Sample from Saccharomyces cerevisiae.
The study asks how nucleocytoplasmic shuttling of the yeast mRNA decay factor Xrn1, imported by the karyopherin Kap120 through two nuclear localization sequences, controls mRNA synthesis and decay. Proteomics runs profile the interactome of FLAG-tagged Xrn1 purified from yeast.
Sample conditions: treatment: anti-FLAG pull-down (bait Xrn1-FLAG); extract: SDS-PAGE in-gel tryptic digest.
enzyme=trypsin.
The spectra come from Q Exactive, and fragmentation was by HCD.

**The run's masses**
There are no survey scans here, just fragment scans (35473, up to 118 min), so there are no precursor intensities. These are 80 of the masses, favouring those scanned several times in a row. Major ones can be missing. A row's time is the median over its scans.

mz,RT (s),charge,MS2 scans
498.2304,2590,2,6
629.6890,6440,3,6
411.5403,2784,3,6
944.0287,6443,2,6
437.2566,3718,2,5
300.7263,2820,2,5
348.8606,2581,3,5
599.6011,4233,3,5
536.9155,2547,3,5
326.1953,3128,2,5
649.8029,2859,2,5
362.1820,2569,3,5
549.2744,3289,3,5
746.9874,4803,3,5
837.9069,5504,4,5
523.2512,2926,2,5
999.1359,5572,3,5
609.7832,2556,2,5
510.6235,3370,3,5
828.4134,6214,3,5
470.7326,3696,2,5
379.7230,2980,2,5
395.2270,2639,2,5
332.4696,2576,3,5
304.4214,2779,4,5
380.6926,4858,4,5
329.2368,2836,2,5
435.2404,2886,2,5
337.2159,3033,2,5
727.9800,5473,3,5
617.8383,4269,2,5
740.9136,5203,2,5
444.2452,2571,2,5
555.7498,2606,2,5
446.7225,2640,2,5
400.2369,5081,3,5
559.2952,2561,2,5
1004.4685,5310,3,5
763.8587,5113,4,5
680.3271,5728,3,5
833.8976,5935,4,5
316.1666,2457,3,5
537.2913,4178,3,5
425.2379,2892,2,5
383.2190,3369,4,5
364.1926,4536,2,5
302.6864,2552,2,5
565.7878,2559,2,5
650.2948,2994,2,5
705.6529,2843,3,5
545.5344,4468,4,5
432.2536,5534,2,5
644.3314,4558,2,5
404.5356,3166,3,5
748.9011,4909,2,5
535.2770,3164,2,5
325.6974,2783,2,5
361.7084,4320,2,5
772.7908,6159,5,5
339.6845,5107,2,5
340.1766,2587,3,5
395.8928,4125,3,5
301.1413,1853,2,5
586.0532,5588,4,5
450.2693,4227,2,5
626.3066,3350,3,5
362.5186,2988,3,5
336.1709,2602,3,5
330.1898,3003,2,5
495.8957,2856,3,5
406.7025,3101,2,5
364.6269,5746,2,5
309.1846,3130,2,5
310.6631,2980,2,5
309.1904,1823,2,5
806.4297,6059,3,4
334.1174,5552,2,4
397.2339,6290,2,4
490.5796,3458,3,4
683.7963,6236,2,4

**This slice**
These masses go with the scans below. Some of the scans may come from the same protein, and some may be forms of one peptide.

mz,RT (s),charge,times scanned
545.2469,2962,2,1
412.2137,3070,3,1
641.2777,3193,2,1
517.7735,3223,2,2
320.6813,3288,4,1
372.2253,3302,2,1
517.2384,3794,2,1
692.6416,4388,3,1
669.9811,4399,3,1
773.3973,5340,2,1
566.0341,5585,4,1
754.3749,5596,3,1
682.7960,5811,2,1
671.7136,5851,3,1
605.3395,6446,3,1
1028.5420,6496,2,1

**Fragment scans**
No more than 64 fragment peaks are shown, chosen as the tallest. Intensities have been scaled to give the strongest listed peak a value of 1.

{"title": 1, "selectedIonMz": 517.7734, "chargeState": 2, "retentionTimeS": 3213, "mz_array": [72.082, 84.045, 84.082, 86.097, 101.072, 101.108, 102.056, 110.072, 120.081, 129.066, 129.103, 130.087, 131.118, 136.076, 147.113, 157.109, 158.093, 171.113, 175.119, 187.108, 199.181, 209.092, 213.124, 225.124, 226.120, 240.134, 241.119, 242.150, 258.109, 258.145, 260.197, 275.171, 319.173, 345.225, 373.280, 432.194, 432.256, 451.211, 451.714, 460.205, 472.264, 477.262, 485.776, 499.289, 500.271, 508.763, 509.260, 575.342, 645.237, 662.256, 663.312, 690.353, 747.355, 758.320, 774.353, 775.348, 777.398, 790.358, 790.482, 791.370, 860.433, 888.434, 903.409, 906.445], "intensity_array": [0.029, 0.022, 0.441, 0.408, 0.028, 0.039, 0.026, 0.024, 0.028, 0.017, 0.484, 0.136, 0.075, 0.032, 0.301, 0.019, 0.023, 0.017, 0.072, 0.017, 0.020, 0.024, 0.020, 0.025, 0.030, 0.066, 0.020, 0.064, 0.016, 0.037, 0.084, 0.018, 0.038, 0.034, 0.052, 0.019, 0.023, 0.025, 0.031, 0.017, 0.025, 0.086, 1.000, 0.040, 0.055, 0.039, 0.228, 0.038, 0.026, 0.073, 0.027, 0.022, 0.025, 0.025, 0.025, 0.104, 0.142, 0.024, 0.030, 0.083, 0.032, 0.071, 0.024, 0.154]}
Proposed sequence: KESDSDLIK 0.99
Peak identities:
129.103  y(1)-18
84.082  Imm-K-17
86.097  Imm-L/I
147.113  y(1)
509.260  p-17^2
906.445  y(8)
777.398  y(7)
130.087  y(1)-17
775.348  b(7)
260.197  y(2)
662.256  b(6)
888.434  b(8)
240.134  b(2)-18
373.280  y(3)
508.763  p-18^2
101.108  a(1)
575.342  y(5)
258.145  b(2)
860.433  a(8)
645.237  b(6)-17
102.056  Imm-E
758.320  b(7)-17
747.355  a(7)
84.045  Imm-E-18
241.119  b(2)-17
460.205  b(4)

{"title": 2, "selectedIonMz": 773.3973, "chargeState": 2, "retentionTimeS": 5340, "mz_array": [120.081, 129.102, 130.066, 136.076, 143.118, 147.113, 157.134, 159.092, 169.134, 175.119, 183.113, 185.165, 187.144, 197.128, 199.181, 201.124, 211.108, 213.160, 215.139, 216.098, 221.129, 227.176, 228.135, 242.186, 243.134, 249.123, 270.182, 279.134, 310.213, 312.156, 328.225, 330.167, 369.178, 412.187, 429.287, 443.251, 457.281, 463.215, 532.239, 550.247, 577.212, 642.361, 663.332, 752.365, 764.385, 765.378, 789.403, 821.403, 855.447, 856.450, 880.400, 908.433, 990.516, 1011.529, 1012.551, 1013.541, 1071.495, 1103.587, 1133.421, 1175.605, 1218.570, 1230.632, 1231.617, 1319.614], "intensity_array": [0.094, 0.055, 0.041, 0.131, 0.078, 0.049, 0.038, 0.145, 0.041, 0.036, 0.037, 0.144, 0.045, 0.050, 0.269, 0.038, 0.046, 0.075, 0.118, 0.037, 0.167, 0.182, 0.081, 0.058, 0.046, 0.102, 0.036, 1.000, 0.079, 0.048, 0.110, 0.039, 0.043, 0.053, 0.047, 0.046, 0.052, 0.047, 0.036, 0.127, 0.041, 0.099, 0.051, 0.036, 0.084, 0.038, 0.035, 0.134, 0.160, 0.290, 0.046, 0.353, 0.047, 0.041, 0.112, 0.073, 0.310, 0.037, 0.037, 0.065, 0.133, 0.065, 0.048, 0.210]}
Proposed sequence: LLTFYSGTISSNDK 0.99
Peak identities:
908.433  y(9)
1071.495  y(10)
199.181  a(2)
1319.614  y(12)
227.176  b(2)
821.403  y(8)
1218.570  y(11)
136.076  Imm-Y
550.247  y(5)
328.225  b(3)
120.081  Imm-F
764.385  y(7)
310.213  b(3)-18
129.102  y(1)-18
412.187  int. TFY
457.281  b(4)-18
663.332  y(6)
147.113  y(1)
463.215  y(4)
532.239  y(5)-18

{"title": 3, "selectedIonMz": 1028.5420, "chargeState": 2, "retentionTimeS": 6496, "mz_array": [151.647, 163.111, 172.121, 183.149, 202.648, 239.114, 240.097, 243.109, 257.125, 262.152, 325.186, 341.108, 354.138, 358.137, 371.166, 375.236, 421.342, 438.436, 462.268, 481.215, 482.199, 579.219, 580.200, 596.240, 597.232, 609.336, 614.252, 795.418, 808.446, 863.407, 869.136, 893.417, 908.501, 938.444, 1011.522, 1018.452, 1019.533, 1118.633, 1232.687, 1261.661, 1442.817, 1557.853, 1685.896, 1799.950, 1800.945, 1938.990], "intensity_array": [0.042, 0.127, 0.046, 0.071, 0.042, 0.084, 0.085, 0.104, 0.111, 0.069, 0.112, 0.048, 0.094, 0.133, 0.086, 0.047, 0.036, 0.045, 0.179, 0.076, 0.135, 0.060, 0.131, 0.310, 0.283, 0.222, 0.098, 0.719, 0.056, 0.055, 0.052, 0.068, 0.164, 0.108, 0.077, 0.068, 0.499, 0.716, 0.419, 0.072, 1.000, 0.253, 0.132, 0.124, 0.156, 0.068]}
Proposed sequence: QQNQDPINPLIWFSISR 0.90
Peak identities:
1442.817  y(12)
795.418  y(6)
1118.633  y(9)
1019.533  p-18^2
1232.687  y(10)
596.240  b(5)-18
597.232  b(5)-17
1557.853  y(13)
609.336  y(5)
462.268  y(4)
908.501  y(7)
1800.945  y(15) isotope
482.199  b(4)-17
358.137  int. NQD
1685.896  y(14)
1799.950  y(15)
325.186  int. PIN
257.125  b(2)
938.444  b(8)
243.109  int. QN
614.252  b(5)
354.138  b(3)-17
371.166  b(3)
240.097  b(2)-17
239.114  b(2)-18
481.215  b(4)-18
1261.661  b(11)
262.152  y(2)
1018.452  b(9)-17
375.236  y(3)

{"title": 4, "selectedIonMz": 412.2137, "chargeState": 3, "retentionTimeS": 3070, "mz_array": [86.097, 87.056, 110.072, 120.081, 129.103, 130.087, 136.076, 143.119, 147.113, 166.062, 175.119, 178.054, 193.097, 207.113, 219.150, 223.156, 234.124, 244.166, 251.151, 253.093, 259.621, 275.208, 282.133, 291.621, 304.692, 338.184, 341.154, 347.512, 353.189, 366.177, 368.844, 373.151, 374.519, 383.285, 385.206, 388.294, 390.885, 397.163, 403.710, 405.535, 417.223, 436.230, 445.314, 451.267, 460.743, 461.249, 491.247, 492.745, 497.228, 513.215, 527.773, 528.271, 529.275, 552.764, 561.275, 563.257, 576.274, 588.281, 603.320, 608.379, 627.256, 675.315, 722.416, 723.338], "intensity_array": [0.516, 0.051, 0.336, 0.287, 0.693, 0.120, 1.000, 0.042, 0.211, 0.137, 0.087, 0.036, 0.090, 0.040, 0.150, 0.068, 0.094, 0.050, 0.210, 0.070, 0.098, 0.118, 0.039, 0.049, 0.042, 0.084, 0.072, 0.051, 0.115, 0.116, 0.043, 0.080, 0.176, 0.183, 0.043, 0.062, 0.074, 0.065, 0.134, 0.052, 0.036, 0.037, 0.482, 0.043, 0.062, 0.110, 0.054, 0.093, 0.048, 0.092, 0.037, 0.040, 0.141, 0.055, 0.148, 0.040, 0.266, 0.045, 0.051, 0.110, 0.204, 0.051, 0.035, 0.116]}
Proposed sequence: IHDM[Oxidation]NYGLKK 0.99
Peak identities:
136.076  Imm-Y
129.103  y(1)-18
86.097  Imm-L/I
445.314  y(4)
110.072  Imm-H
147.113  y(1)
251.151  b(2)
627.256  b(5)
374.519  y(9)^3
561.275  y(9)^2
529.275  y(9)-64^2
130.087  y(1)-17
275.208  y(2)
366.177  b(3)
608.379  y(5)
492.745  y(8)^2
513.215  b(4)
338.184  a(3)
253.093  int. HD
388.294  y(3)
460.743  y(8)-64^2
552.764  y(9)-17^2
87.056  Imm-N
304.692  y(5)^2
563.257  b(5)-64
722.416  y(6)

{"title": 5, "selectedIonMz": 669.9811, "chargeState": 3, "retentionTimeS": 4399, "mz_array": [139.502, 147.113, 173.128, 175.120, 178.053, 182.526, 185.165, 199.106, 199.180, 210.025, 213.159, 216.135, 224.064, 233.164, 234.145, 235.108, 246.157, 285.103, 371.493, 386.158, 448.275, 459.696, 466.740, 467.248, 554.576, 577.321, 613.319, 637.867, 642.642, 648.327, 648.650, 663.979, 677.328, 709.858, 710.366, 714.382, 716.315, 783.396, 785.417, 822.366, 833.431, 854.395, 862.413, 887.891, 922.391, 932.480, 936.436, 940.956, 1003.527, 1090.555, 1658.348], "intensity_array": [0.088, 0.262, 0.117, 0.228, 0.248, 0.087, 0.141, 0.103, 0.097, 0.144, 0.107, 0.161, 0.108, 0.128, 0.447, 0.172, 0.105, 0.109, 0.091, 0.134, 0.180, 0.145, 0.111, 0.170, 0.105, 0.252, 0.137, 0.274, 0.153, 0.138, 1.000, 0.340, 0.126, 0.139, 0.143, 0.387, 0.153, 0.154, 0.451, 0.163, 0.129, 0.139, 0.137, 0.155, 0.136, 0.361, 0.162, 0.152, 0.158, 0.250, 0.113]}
Proposed sequence: HM[Oxidation]QDKDFSAFAHETISK 0.99
Peak identities:
648.650  p-64^3
785.417  y(7)
234.145  y(2)
714.382  y(6)
932.480  y(8)
663.979  p-18^3
147.113  y(1)
577.321  y(5)
1090.555  y(10)
448.275  y(4)
235.108  int. FS
216.135  y(2)-18
1003.527  y(9)
887.891  b(15)^2
716.315  b(12)^2
459.696  b(7)^2
862.413  y(15)^2
922.391  b(16)-18^2
386.158  b(6)^2
466.740  y(8)^2
285.103  b(2)

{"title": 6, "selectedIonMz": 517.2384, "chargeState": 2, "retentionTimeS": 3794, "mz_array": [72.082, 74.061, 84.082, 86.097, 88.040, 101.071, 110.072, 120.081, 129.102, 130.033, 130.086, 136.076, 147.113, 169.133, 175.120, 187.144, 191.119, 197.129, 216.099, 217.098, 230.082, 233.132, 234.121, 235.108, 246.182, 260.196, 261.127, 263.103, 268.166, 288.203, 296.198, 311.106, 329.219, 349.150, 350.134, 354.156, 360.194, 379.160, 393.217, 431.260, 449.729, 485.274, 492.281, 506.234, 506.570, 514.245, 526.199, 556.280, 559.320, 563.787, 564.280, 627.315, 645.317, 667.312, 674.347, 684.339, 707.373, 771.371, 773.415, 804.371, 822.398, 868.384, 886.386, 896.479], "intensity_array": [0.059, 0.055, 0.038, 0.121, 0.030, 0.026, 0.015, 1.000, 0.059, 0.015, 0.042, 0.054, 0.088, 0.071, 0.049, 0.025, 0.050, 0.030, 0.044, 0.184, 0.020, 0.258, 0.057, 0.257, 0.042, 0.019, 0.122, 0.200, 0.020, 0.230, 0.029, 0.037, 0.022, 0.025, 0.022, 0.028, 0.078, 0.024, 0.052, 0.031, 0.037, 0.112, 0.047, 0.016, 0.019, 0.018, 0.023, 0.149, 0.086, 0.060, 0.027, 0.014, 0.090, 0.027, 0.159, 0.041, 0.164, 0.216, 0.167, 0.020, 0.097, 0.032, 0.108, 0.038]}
Proposed sequence: FDSQYM[Oxidation]VK 0.99
Peak identities:
120.081  Imm-F
235.108  a(2)
771.371  y(6)
263.103  b(2)
707.373  y(6)-64
556.280  y(4)
822.398  y(7)-64
147.113  y(1)
129.102  y(1)-18
72.082  Imm-V
136.076  Imm-Y
393.217  y(3)
492.281  y(4)-64
216.099  int. SQ
130.086  y(1)-17
246.182  y(2)
684.339  y(5)
84.082  Imm-K-17
311.106  int. YM[Oxidation]
868.384  y(7)-18
88.040  Imm-D
667.312  y(5)-17
101.071  Imm-Q
379.160  int. SQY
526.199  int. SQYM[Oxidation]
329.219  y(3)-64
350.134  b(3)

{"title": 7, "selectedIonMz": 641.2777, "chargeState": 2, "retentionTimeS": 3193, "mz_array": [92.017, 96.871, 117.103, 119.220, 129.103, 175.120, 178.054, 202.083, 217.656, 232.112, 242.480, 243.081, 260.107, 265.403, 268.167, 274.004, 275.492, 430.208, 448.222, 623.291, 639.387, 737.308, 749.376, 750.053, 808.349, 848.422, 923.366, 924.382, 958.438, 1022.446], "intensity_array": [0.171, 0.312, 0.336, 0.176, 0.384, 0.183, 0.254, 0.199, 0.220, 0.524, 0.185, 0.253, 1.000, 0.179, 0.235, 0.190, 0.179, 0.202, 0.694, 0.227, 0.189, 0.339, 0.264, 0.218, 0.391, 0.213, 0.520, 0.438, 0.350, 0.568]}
Proposed sequence: VC[Carbamidomethyl]VDASSDPM[Oxidation]GK 0.90
Peak identities:
260.107  b(2)
448.222  y(4)
1022.446  y(10)
232.112  a(2)
923.366  y(9)
808.349  y(8)
129.103  y(1)-18
737.308  y(7)
430.208  y(4)-18

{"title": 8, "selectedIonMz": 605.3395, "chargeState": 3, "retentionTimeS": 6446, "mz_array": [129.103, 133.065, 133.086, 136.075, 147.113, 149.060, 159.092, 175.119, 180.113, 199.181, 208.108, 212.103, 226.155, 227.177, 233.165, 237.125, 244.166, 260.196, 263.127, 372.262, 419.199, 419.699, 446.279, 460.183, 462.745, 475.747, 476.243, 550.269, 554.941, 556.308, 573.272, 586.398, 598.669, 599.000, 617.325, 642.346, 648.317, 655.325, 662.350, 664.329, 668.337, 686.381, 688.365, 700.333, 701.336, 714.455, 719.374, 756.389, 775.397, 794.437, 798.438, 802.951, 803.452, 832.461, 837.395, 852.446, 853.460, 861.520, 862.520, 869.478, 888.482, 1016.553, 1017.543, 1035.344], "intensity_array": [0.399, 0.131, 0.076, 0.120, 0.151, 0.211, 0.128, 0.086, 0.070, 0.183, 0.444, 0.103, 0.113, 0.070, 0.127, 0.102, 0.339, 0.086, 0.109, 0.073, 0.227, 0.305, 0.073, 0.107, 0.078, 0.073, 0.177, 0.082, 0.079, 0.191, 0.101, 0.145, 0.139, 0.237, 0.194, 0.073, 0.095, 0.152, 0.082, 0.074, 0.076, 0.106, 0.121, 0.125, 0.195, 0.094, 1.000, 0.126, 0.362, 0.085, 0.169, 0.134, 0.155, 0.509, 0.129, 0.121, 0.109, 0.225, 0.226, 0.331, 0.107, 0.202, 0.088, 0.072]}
Proposed sequence: IINSQLEAILGSEWIK 0.99
Peak identities:
719.374  y(6)
832.461  y(7)
129.103  y(1)-18
869.478  b(8)
556.308  b(5)
199.181  a(2)
798.438  b(7)
147.113  y(1)
159.092  Imm-W
852.446  b(8)-17
460.183  int. GSEW
260.196  y(2)
794.437  y(14)^2
662.350  y(5)
446.279  y(3)
227.177  b(2)

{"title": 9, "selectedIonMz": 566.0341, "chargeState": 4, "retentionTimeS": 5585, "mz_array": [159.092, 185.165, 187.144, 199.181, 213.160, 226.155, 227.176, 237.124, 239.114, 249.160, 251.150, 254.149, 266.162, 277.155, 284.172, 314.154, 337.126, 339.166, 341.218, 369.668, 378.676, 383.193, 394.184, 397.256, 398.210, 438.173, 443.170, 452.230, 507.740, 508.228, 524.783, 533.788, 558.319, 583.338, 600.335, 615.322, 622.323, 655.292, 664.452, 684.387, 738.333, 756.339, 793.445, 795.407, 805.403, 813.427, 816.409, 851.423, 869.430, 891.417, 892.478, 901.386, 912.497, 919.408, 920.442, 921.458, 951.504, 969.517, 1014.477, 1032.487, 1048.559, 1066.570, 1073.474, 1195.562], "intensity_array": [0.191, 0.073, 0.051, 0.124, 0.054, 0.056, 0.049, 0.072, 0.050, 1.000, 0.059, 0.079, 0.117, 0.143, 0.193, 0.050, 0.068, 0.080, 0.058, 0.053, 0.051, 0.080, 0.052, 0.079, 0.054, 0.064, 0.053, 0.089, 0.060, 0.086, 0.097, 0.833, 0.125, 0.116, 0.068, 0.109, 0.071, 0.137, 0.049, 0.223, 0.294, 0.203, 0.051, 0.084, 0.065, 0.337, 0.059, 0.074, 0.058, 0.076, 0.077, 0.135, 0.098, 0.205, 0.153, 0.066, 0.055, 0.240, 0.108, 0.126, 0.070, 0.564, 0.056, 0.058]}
Proposed sequence: YIAAHNNFTYPGVETWLHK 0.99
Peak identities:
249.160  a(2)
533.788  y(9)^2
1066.570  y(9)
813.427  y(6)
969.517  y(8)
684.387  y(5)
284.172  y(2)
159.092  Imm-W
277.155  b(2)
1032.487  b(9)
266.162  y(2)-18
583.338  y(4)
615.322  y(10)^2
1014.477  b(9)-18
912.497  y(7)
524.783  y(9)-18^2
383.193  int. PGVE
397.256  y(3)
254.149  int. PGV
1048.559  y(9)-18
507.740  b(9)-18^2
251.150  int. LH
1195.562  b(10)
951.504  y(8)-18
398.210  y(6)-18^2
394.184  int. AAHN

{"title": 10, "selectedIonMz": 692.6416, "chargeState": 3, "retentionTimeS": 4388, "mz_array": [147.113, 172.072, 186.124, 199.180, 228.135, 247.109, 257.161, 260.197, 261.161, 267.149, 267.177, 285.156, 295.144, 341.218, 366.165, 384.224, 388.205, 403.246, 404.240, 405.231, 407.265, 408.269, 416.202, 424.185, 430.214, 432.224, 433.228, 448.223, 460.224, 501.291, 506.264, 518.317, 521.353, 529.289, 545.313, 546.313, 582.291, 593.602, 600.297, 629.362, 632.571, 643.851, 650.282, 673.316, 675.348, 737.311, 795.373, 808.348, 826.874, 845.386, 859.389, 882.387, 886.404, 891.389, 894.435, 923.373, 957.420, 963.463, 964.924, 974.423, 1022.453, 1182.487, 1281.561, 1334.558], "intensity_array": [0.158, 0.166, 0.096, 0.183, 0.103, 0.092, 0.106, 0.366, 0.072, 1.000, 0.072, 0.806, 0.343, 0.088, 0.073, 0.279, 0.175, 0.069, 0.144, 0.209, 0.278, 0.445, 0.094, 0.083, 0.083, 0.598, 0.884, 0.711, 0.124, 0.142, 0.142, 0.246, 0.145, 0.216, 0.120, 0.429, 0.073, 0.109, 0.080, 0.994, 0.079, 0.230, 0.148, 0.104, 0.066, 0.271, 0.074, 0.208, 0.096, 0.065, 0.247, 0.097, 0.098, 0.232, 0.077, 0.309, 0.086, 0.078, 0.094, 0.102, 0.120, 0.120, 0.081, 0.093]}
Compared with scan 7, this peptide measures about 794.36 Da heavier. The peaks in common include scan 7's y(4), y(7), y(8), y(9) and y(10).
Proposed sequence: FFEENKVC[Carbamidomethyl]VDASSDPM[Oxidation]GK 0.99
Peak identities:
267.149  a(2)
448.223  y(4)
295.144  b(2)
923.373  y(9)
384.224  y(4)-64
737.311  y(7)
859.389  y(16)-64^2
891.389  y(16)^2
808.348  y(8)
388.205  int. KVC[Carbamidomethyl]
147.113  y(1)
650.282  y(6)
1022.453  y(10)
1182.487  y(11)
673.316  y(7)-64
882.387  y(16)-18^2
186.124  y(2)-18
826.874  y(15)^2
964.924  y(17)^2
424.185  b(3)
430.214  y(4)-18
1281.561  y(12)
894.435  b(7)
795.373  b(6)

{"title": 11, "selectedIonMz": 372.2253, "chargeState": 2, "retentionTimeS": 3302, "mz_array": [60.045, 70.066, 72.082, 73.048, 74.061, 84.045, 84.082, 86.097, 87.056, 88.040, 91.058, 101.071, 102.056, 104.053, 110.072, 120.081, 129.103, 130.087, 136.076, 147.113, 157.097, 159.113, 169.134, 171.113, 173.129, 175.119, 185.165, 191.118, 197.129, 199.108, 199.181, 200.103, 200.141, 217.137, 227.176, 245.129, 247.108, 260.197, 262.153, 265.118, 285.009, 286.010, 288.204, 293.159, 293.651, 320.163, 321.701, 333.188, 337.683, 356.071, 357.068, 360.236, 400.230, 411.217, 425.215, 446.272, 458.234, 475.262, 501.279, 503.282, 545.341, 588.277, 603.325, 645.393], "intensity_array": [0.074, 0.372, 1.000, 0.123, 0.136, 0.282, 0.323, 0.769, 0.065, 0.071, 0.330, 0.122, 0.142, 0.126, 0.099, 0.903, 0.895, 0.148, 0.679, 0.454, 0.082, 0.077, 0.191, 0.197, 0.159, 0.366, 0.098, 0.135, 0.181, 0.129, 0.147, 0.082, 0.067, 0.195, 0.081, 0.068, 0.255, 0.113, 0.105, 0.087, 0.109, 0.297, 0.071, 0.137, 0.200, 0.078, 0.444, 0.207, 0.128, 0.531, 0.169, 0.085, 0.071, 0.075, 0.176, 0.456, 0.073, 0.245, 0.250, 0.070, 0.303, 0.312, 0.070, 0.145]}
Proposed sequence: TPVLASR 0.99
Peak identities:
72.082  Imm-V
86.097  Imm-L/I
446.272  y(4)
321.701  y(6)^2
70.066  Imm-P
175.119  y(1)
545.341  y(5)
333.188  y(3)
171.113  a(2)
74.061  a(1)
199.108  b(2)
262.153  y(2)
60.045  Imm-S

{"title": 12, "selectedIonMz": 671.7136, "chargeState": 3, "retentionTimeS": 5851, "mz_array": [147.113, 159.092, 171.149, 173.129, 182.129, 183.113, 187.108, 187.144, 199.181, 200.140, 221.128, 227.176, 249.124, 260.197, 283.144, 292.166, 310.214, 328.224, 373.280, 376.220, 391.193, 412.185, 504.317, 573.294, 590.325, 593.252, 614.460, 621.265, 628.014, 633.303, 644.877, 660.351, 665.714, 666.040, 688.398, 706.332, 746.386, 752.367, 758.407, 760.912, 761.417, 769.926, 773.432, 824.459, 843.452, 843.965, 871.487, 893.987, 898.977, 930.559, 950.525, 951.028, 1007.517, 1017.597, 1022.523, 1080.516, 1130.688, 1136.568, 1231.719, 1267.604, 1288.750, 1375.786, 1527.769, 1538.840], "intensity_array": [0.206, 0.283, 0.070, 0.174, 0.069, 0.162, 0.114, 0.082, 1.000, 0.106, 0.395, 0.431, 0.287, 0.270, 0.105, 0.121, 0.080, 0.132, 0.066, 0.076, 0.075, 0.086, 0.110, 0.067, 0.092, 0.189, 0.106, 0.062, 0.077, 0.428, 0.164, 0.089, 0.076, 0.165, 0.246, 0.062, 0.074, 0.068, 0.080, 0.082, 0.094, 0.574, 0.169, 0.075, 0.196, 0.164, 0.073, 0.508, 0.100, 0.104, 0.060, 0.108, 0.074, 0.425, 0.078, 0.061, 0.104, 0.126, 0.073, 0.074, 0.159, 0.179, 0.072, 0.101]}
Against scan 2, the neutral mass is about 467.34 Da heavier. Shared peaks include scan 2's b(2), b(3) and y(1). Moved by the same mass: scan 2's y(4) to 930.559 (y(8) here), y(5) to 1017.597 (y(9) here), y(6) to 1130.688 (y(10) here), y(7) to 1231.719 (y(11) here), y(8) to 1288.750 (y(12) here).
Proposed sequence: LLTFYSGTISSNDKLILK 0.99
Peak identities:
199.181  a(2)
769.926  y(14)^2
893.987  y(16)^2
227.176  b(2)
1017.597  y(9)
221.128  int. TF-28
249.124  int. TF
260.197  y(2)
688.398  y(13)^2
147.113  y(1)
843.452  y(15)^2
1375.786  y(13)
666.040  p-17^3
644.877  y(12)^2
1288.750  y(12)
328.224  b(3)
951.028  y(17)^2 isotope
614.460  y(5)
930.559  y(8)
1130.688  y(10)
1538.840  y(14)
761.417  y(14)-17^2
412.185  int. TFY
760.912  y(14)-18^2
187.144  y(3)^2
310.214  b(3)-18
665.714  p-18^3
1231.719  y(11)
1527.769  b(14)
373.280  y(3)
950.525  y(17)^2

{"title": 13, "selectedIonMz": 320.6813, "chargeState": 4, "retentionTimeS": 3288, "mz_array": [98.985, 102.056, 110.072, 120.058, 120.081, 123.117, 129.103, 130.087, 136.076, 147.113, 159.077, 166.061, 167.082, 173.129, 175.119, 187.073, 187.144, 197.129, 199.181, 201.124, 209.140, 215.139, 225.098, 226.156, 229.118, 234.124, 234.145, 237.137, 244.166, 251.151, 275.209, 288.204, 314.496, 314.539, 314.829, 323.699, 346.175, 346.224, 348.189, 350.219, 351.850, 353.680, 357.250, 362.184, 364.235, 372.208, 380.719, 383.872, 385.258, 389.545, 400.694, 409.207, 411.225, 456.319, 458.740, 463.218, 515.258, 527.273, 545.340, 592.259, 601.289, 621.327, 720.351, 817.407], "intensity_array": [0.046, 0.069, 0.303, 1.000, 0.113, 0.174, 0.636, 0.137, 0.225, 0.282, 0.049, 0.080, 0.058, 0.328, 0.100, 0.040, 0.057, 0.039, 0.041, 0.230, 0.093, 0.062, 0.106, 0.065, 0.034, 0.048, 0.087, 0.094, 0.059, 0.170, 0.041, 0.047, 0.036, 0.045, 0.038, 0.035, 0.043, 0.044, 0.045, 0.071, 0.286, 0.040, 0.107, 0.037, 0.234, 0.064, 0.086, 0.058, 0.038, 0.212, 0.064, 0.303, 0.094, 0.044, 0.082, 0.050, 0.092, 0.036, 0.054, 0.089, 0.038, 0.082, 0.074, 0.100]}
Proposed sequence: LIHVPKEDNSK 0.99
Peak identities:
129.103  y(1)-18
110.072  Imm-H
409.207  y(7)^2
351.850  y(9)^3
147.113  y(1)
364.235  b(3)
389.545  y(10)^3
130.087  y(1)-17
817.407  y(7)
592.259  y(5)
234.145  y(2)
458.740  y(8)^2
720.351  y(6)
350.219  int. IHV
102.056  Imm-E
400.694  y(7)-17^2
463.218  y(4)
348.189  y(3)
346.224  b(3)-18
199.181  a(2)
527.273  y(9)^2

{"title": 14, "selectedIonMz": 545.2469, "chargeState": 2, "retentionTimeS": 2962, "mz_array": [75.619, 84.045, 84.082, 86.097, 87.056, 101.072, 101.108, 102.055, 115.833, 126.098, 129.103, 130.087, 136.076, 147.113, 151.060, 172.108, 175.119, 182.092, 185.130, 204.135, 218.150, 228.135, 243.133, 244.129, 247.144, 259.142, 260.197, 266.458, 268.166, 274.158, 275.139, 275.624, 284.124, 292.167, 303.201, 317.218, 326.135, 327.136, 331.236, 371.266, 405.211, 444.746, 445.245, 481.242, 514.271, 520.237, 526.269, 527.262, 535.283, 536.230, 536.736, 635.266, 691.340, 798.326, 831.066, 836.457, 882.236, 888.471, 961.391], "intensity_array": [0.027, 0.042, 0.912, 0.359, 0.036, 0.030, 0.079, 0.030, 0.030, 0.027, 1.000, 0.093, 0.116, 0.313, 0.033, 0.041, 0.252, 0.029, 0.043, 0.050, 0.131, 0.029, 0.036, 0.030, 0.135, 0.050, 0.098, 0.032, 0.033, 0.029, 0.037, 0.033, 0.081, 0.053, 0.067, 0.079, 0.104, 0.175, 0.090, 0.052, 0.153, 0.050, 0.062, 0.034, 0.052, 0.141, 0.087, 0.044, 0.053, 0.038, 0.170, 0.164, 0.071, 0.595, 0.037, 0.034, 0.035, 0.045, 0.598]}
Proposed sequence: KYYDDTER 0.99
Peak identities:
84.082  Imm-K-17
961.391  y(7)
798.326  y(6)
175.119  y(1)
536.736  p-17^2
635.266  y(5)
405.211  y(3)
520.237  y(4)
136.076  Imm-Y
101.108  a(1)
292.167  b(2)
84.045  Imm-E-18
275.139  b(2)-17
102.055  Imm-E
274.158  b(2)-18

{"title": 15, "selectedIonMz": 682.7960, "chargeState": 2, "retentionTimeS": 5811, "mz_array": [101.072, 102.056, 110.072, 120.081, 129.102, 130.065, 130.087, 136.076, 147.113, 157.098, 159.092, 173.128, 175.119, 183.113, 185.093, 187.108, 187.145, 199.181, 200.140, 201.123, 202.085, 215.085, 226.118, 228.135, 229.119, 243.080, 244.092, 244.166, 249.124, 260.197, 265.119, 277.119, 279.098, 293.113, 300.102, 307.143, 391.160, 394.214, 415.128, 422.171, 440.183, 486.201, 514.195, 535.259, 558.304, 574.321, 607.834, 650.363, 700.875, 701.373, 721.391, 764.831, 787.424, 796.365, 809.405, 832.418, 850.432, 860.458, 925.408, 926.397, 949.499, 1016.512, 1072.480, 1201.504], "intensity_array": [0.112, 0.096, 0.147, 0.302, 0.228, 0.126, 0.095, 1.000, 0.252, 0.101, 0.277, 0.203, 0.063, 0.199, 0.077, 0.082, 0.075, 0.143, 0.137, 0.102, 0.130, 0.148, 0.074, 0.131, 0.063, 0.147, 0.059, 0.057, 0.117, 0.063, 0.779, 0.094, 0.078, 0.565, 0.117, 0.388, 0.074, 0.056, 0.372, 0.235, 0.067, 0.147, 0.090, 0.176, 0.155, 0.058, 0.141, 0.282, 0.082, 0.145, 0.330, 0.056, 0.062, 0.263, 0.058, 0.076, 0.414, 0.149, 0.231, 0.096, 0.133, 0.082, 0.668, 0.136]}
Proposed sequence: YEFENFLDC[Carbamidomethyl]K 0.99
Peak identities:
136.076  Imm-Y
265.119  a(2)
1072.480  y(8)
293.113  b(2)
307.143  y(2)
120.081  Imm-F
796.365  y(6)
147.113  y(1)
422.171  y(3)
925.408  y(7)
129.102  y(1)-18
535.259  y(4)
249.124  int. EF-28
201.123  int. LD-28
926.397  b(7)-17
102.056  Imm-E
130.087  y(1)-17
277.119  int. EF
391.160  int. FEN
440.183  b(3)
229.119  int. LD
244.092  int. EN

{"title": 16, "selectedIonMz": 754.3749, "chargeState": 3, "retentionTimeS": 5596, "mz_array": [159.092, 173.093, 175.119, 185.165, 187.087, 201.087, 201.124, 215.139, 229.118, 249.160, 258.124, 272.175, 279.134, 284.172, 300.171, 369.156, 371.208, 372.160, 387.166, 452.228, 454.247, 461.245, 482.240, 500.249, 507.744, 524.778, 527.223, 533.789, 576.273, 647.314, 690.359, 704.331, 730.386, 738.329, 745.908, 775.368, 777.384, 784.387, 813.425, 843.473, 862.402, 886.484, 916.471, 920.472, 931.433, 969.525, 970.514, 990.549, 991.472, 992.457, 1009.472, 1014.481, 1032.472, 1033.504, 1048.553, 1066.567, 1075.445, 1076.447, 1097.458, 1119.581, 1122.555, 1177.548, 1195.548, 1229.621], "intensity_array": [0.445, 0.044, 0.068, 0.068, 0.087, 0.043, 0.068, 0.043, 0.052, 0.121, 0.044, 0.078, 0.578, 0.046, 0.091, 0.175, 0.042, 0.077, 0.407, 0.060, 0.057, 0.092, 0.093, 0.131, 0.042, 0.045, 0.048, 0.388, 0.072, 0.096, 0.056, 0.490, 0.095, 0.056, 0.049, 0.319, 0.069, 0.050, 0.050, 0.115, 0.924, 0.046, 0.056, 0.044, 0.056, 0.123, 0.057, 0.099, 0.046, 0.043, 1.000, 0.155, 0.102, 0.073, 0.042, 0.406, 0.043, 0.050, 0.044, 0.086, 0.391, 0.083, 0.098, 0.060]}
Same neutral mass as scan 9, in a different charge state and at about the same time. Recurring here: scan 9's b(9), b(10), y(2), y(6), y(8), y(9) and y(9)^2.
Proposed sequence: YIAAHNNFTYPGVETWLHK 0.90
Peak identities:
159.092  Imm-W
1066.567  y(9)
533.789  y(9)^2
1014.481  b(9)-18
969.525  y(8)
249.160  a(2)
1032.472  b(9)
1195.548  b(10)
730.386  y(12)-18^2
1177.548  b(10)-18
1229.621  y(10)
931.433  b(8)
784.387  b(7)
813.425  y(6)
284.172  y(2)
524.778  y(9)-18^2
1048.553  y(9)-18
507.744  b(9)-18^2

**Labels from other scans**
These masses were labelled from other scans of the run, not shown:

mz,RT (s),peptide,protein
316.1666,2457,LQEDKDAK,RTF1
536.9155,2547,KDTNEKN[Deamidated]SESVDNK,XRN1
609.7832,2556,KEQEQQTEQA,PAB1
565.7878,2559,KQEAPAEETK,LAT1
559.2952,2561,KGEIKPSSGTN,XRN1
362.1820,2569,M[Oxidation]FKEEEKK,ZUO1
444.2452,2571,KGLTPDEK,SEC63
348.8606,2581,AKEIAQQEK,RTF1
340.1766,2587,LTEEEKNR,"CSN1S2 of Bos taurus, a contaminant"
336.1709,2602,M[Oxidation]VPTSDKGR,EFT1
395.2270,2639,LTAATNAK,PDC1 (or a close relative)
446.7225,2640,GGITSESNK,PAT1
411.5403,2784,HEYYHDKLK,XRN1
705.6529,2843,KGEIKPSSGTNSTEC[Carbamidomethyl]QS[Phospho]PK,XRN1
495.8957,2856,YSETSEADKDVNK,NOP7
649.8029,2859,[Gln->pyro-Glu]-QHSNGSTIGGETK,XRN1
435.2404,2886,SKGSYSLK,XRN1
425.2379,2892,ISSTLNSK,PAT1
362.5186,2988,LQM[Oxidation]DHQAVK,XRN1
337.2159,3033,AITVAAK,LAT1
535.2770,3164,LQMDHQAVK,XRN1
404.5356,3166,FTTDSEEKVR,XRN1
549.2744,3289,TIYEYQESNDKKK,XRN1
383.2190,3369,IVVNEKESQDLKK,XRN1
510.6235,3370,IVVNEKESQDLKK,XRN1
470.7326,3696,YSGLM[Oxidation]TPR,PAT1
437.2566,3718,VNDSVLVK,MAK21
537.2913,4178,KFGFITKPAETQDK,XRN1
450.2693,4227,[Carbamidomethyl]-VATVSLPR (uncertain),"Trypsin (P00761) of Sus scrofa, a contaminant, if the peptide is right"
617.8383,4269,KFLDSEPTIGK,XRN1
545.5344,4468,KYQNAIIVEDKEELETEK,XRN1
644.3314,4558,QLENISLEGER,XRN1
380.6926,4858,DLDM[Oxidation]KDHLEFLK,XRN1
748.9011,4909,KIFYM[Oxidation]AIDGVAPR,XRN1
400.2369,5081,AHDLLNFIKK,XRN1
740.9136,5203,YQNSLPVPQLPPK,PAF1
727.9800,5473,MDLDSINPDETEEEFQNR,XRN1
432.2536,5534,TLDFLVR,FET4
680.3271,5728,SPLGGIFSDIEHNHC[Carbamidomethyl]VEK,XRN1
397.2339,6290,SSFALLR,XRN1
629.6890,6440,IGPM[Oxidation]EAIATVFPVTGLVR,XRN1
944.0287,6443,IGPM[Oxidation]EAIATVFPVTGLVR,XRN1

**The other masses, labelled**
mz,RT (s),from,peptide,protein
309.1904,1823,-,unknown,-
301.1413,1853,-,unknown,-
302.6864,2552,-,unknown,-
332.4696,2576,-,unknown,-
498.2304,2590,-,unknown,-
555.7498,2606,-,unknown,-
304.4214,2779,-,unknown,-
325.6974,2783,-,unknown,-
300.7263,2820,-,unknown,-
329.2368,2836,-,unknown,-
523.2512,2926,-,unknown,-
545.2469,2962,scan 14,KYYDDTER,URB1
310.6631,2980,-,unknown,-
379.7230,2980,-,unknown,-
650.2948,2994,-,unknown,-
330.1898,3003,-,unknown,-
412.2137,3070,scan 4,IHDM[Oxidation]NYGLKK,MSS116
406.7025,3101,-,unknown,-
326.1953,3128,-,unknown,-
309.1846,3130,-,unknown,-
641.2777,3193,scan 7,VC[Carbamidomethyl]VDASSDPM[Oxidation]GK,URB1
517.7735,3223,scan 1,KESDSDLIK,URB1
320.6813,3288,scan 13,LIHVPKEDNSK,MSS116
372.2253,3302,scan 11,TPVLASR,MSS116
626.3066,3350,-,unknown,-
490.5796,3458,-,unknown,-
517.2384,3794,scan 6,FDSQYM[Oxidation]VK,MSS116
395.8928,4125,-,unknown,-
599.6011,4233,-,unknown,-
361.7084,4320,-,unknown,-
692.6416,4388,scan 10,FFEENKVC[Carbamidomethyl]VDASSDPM[Oxidation]GK,URB1
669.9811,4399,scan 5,HM[Oxidation]QDKDFSAFAHETISK,URB1
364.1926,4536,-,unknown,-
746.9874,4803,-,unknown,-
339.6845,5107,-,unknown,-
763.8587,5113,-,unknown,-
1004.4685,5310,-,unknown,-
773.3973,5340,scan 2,LLTFYSGTISSNDK,URB1
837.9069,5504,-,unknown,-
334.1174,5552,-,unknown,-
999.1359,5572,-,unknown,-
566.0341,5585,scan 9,YIAAHNNFTYPGVETWLHK,URB1
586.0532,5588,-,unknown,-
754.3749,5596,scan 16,YIAAHNNFTYPGVETWLHK,URB1
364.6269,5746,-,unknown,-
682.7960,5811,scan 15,YEFENFLDC[Carbamidomethyl]K,URB1
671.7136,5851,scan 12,LLTFYSGTISSNDKLILK,URB1
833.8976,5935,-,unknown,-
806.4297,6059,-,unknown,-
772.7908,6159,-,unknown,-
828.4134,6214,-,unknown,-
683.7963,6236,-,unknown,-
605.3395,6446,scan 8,IINSQLEAILGSEWIK,URB1
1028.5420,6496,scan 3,QQNQDPINPLIWFSISR,URB1

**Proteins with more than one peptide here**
- Scans 1, 2, 3, 5, 7, 8, 9, 10, 12, 14, 15 and 16: 11 peptides of Nucleolar pre-ribosomal-associated protein 1 (URB1, P34241). These scans cover residues 989-1006, 1067-1083, 1142-1160, 1203-1218, 1296-1313, 1406-1413, 1449-1458, 1509-1517 and 1534-1550 of its 1764 residues.
- Scans 4, 6, 11 and 13: 4 peptides of ATP-dependent RNA helicase MSS116, mitochondrial (MSS116, P15424). These scans cover residues 11-17, 90-100, 175-182 and 203-212 of its 664 residues.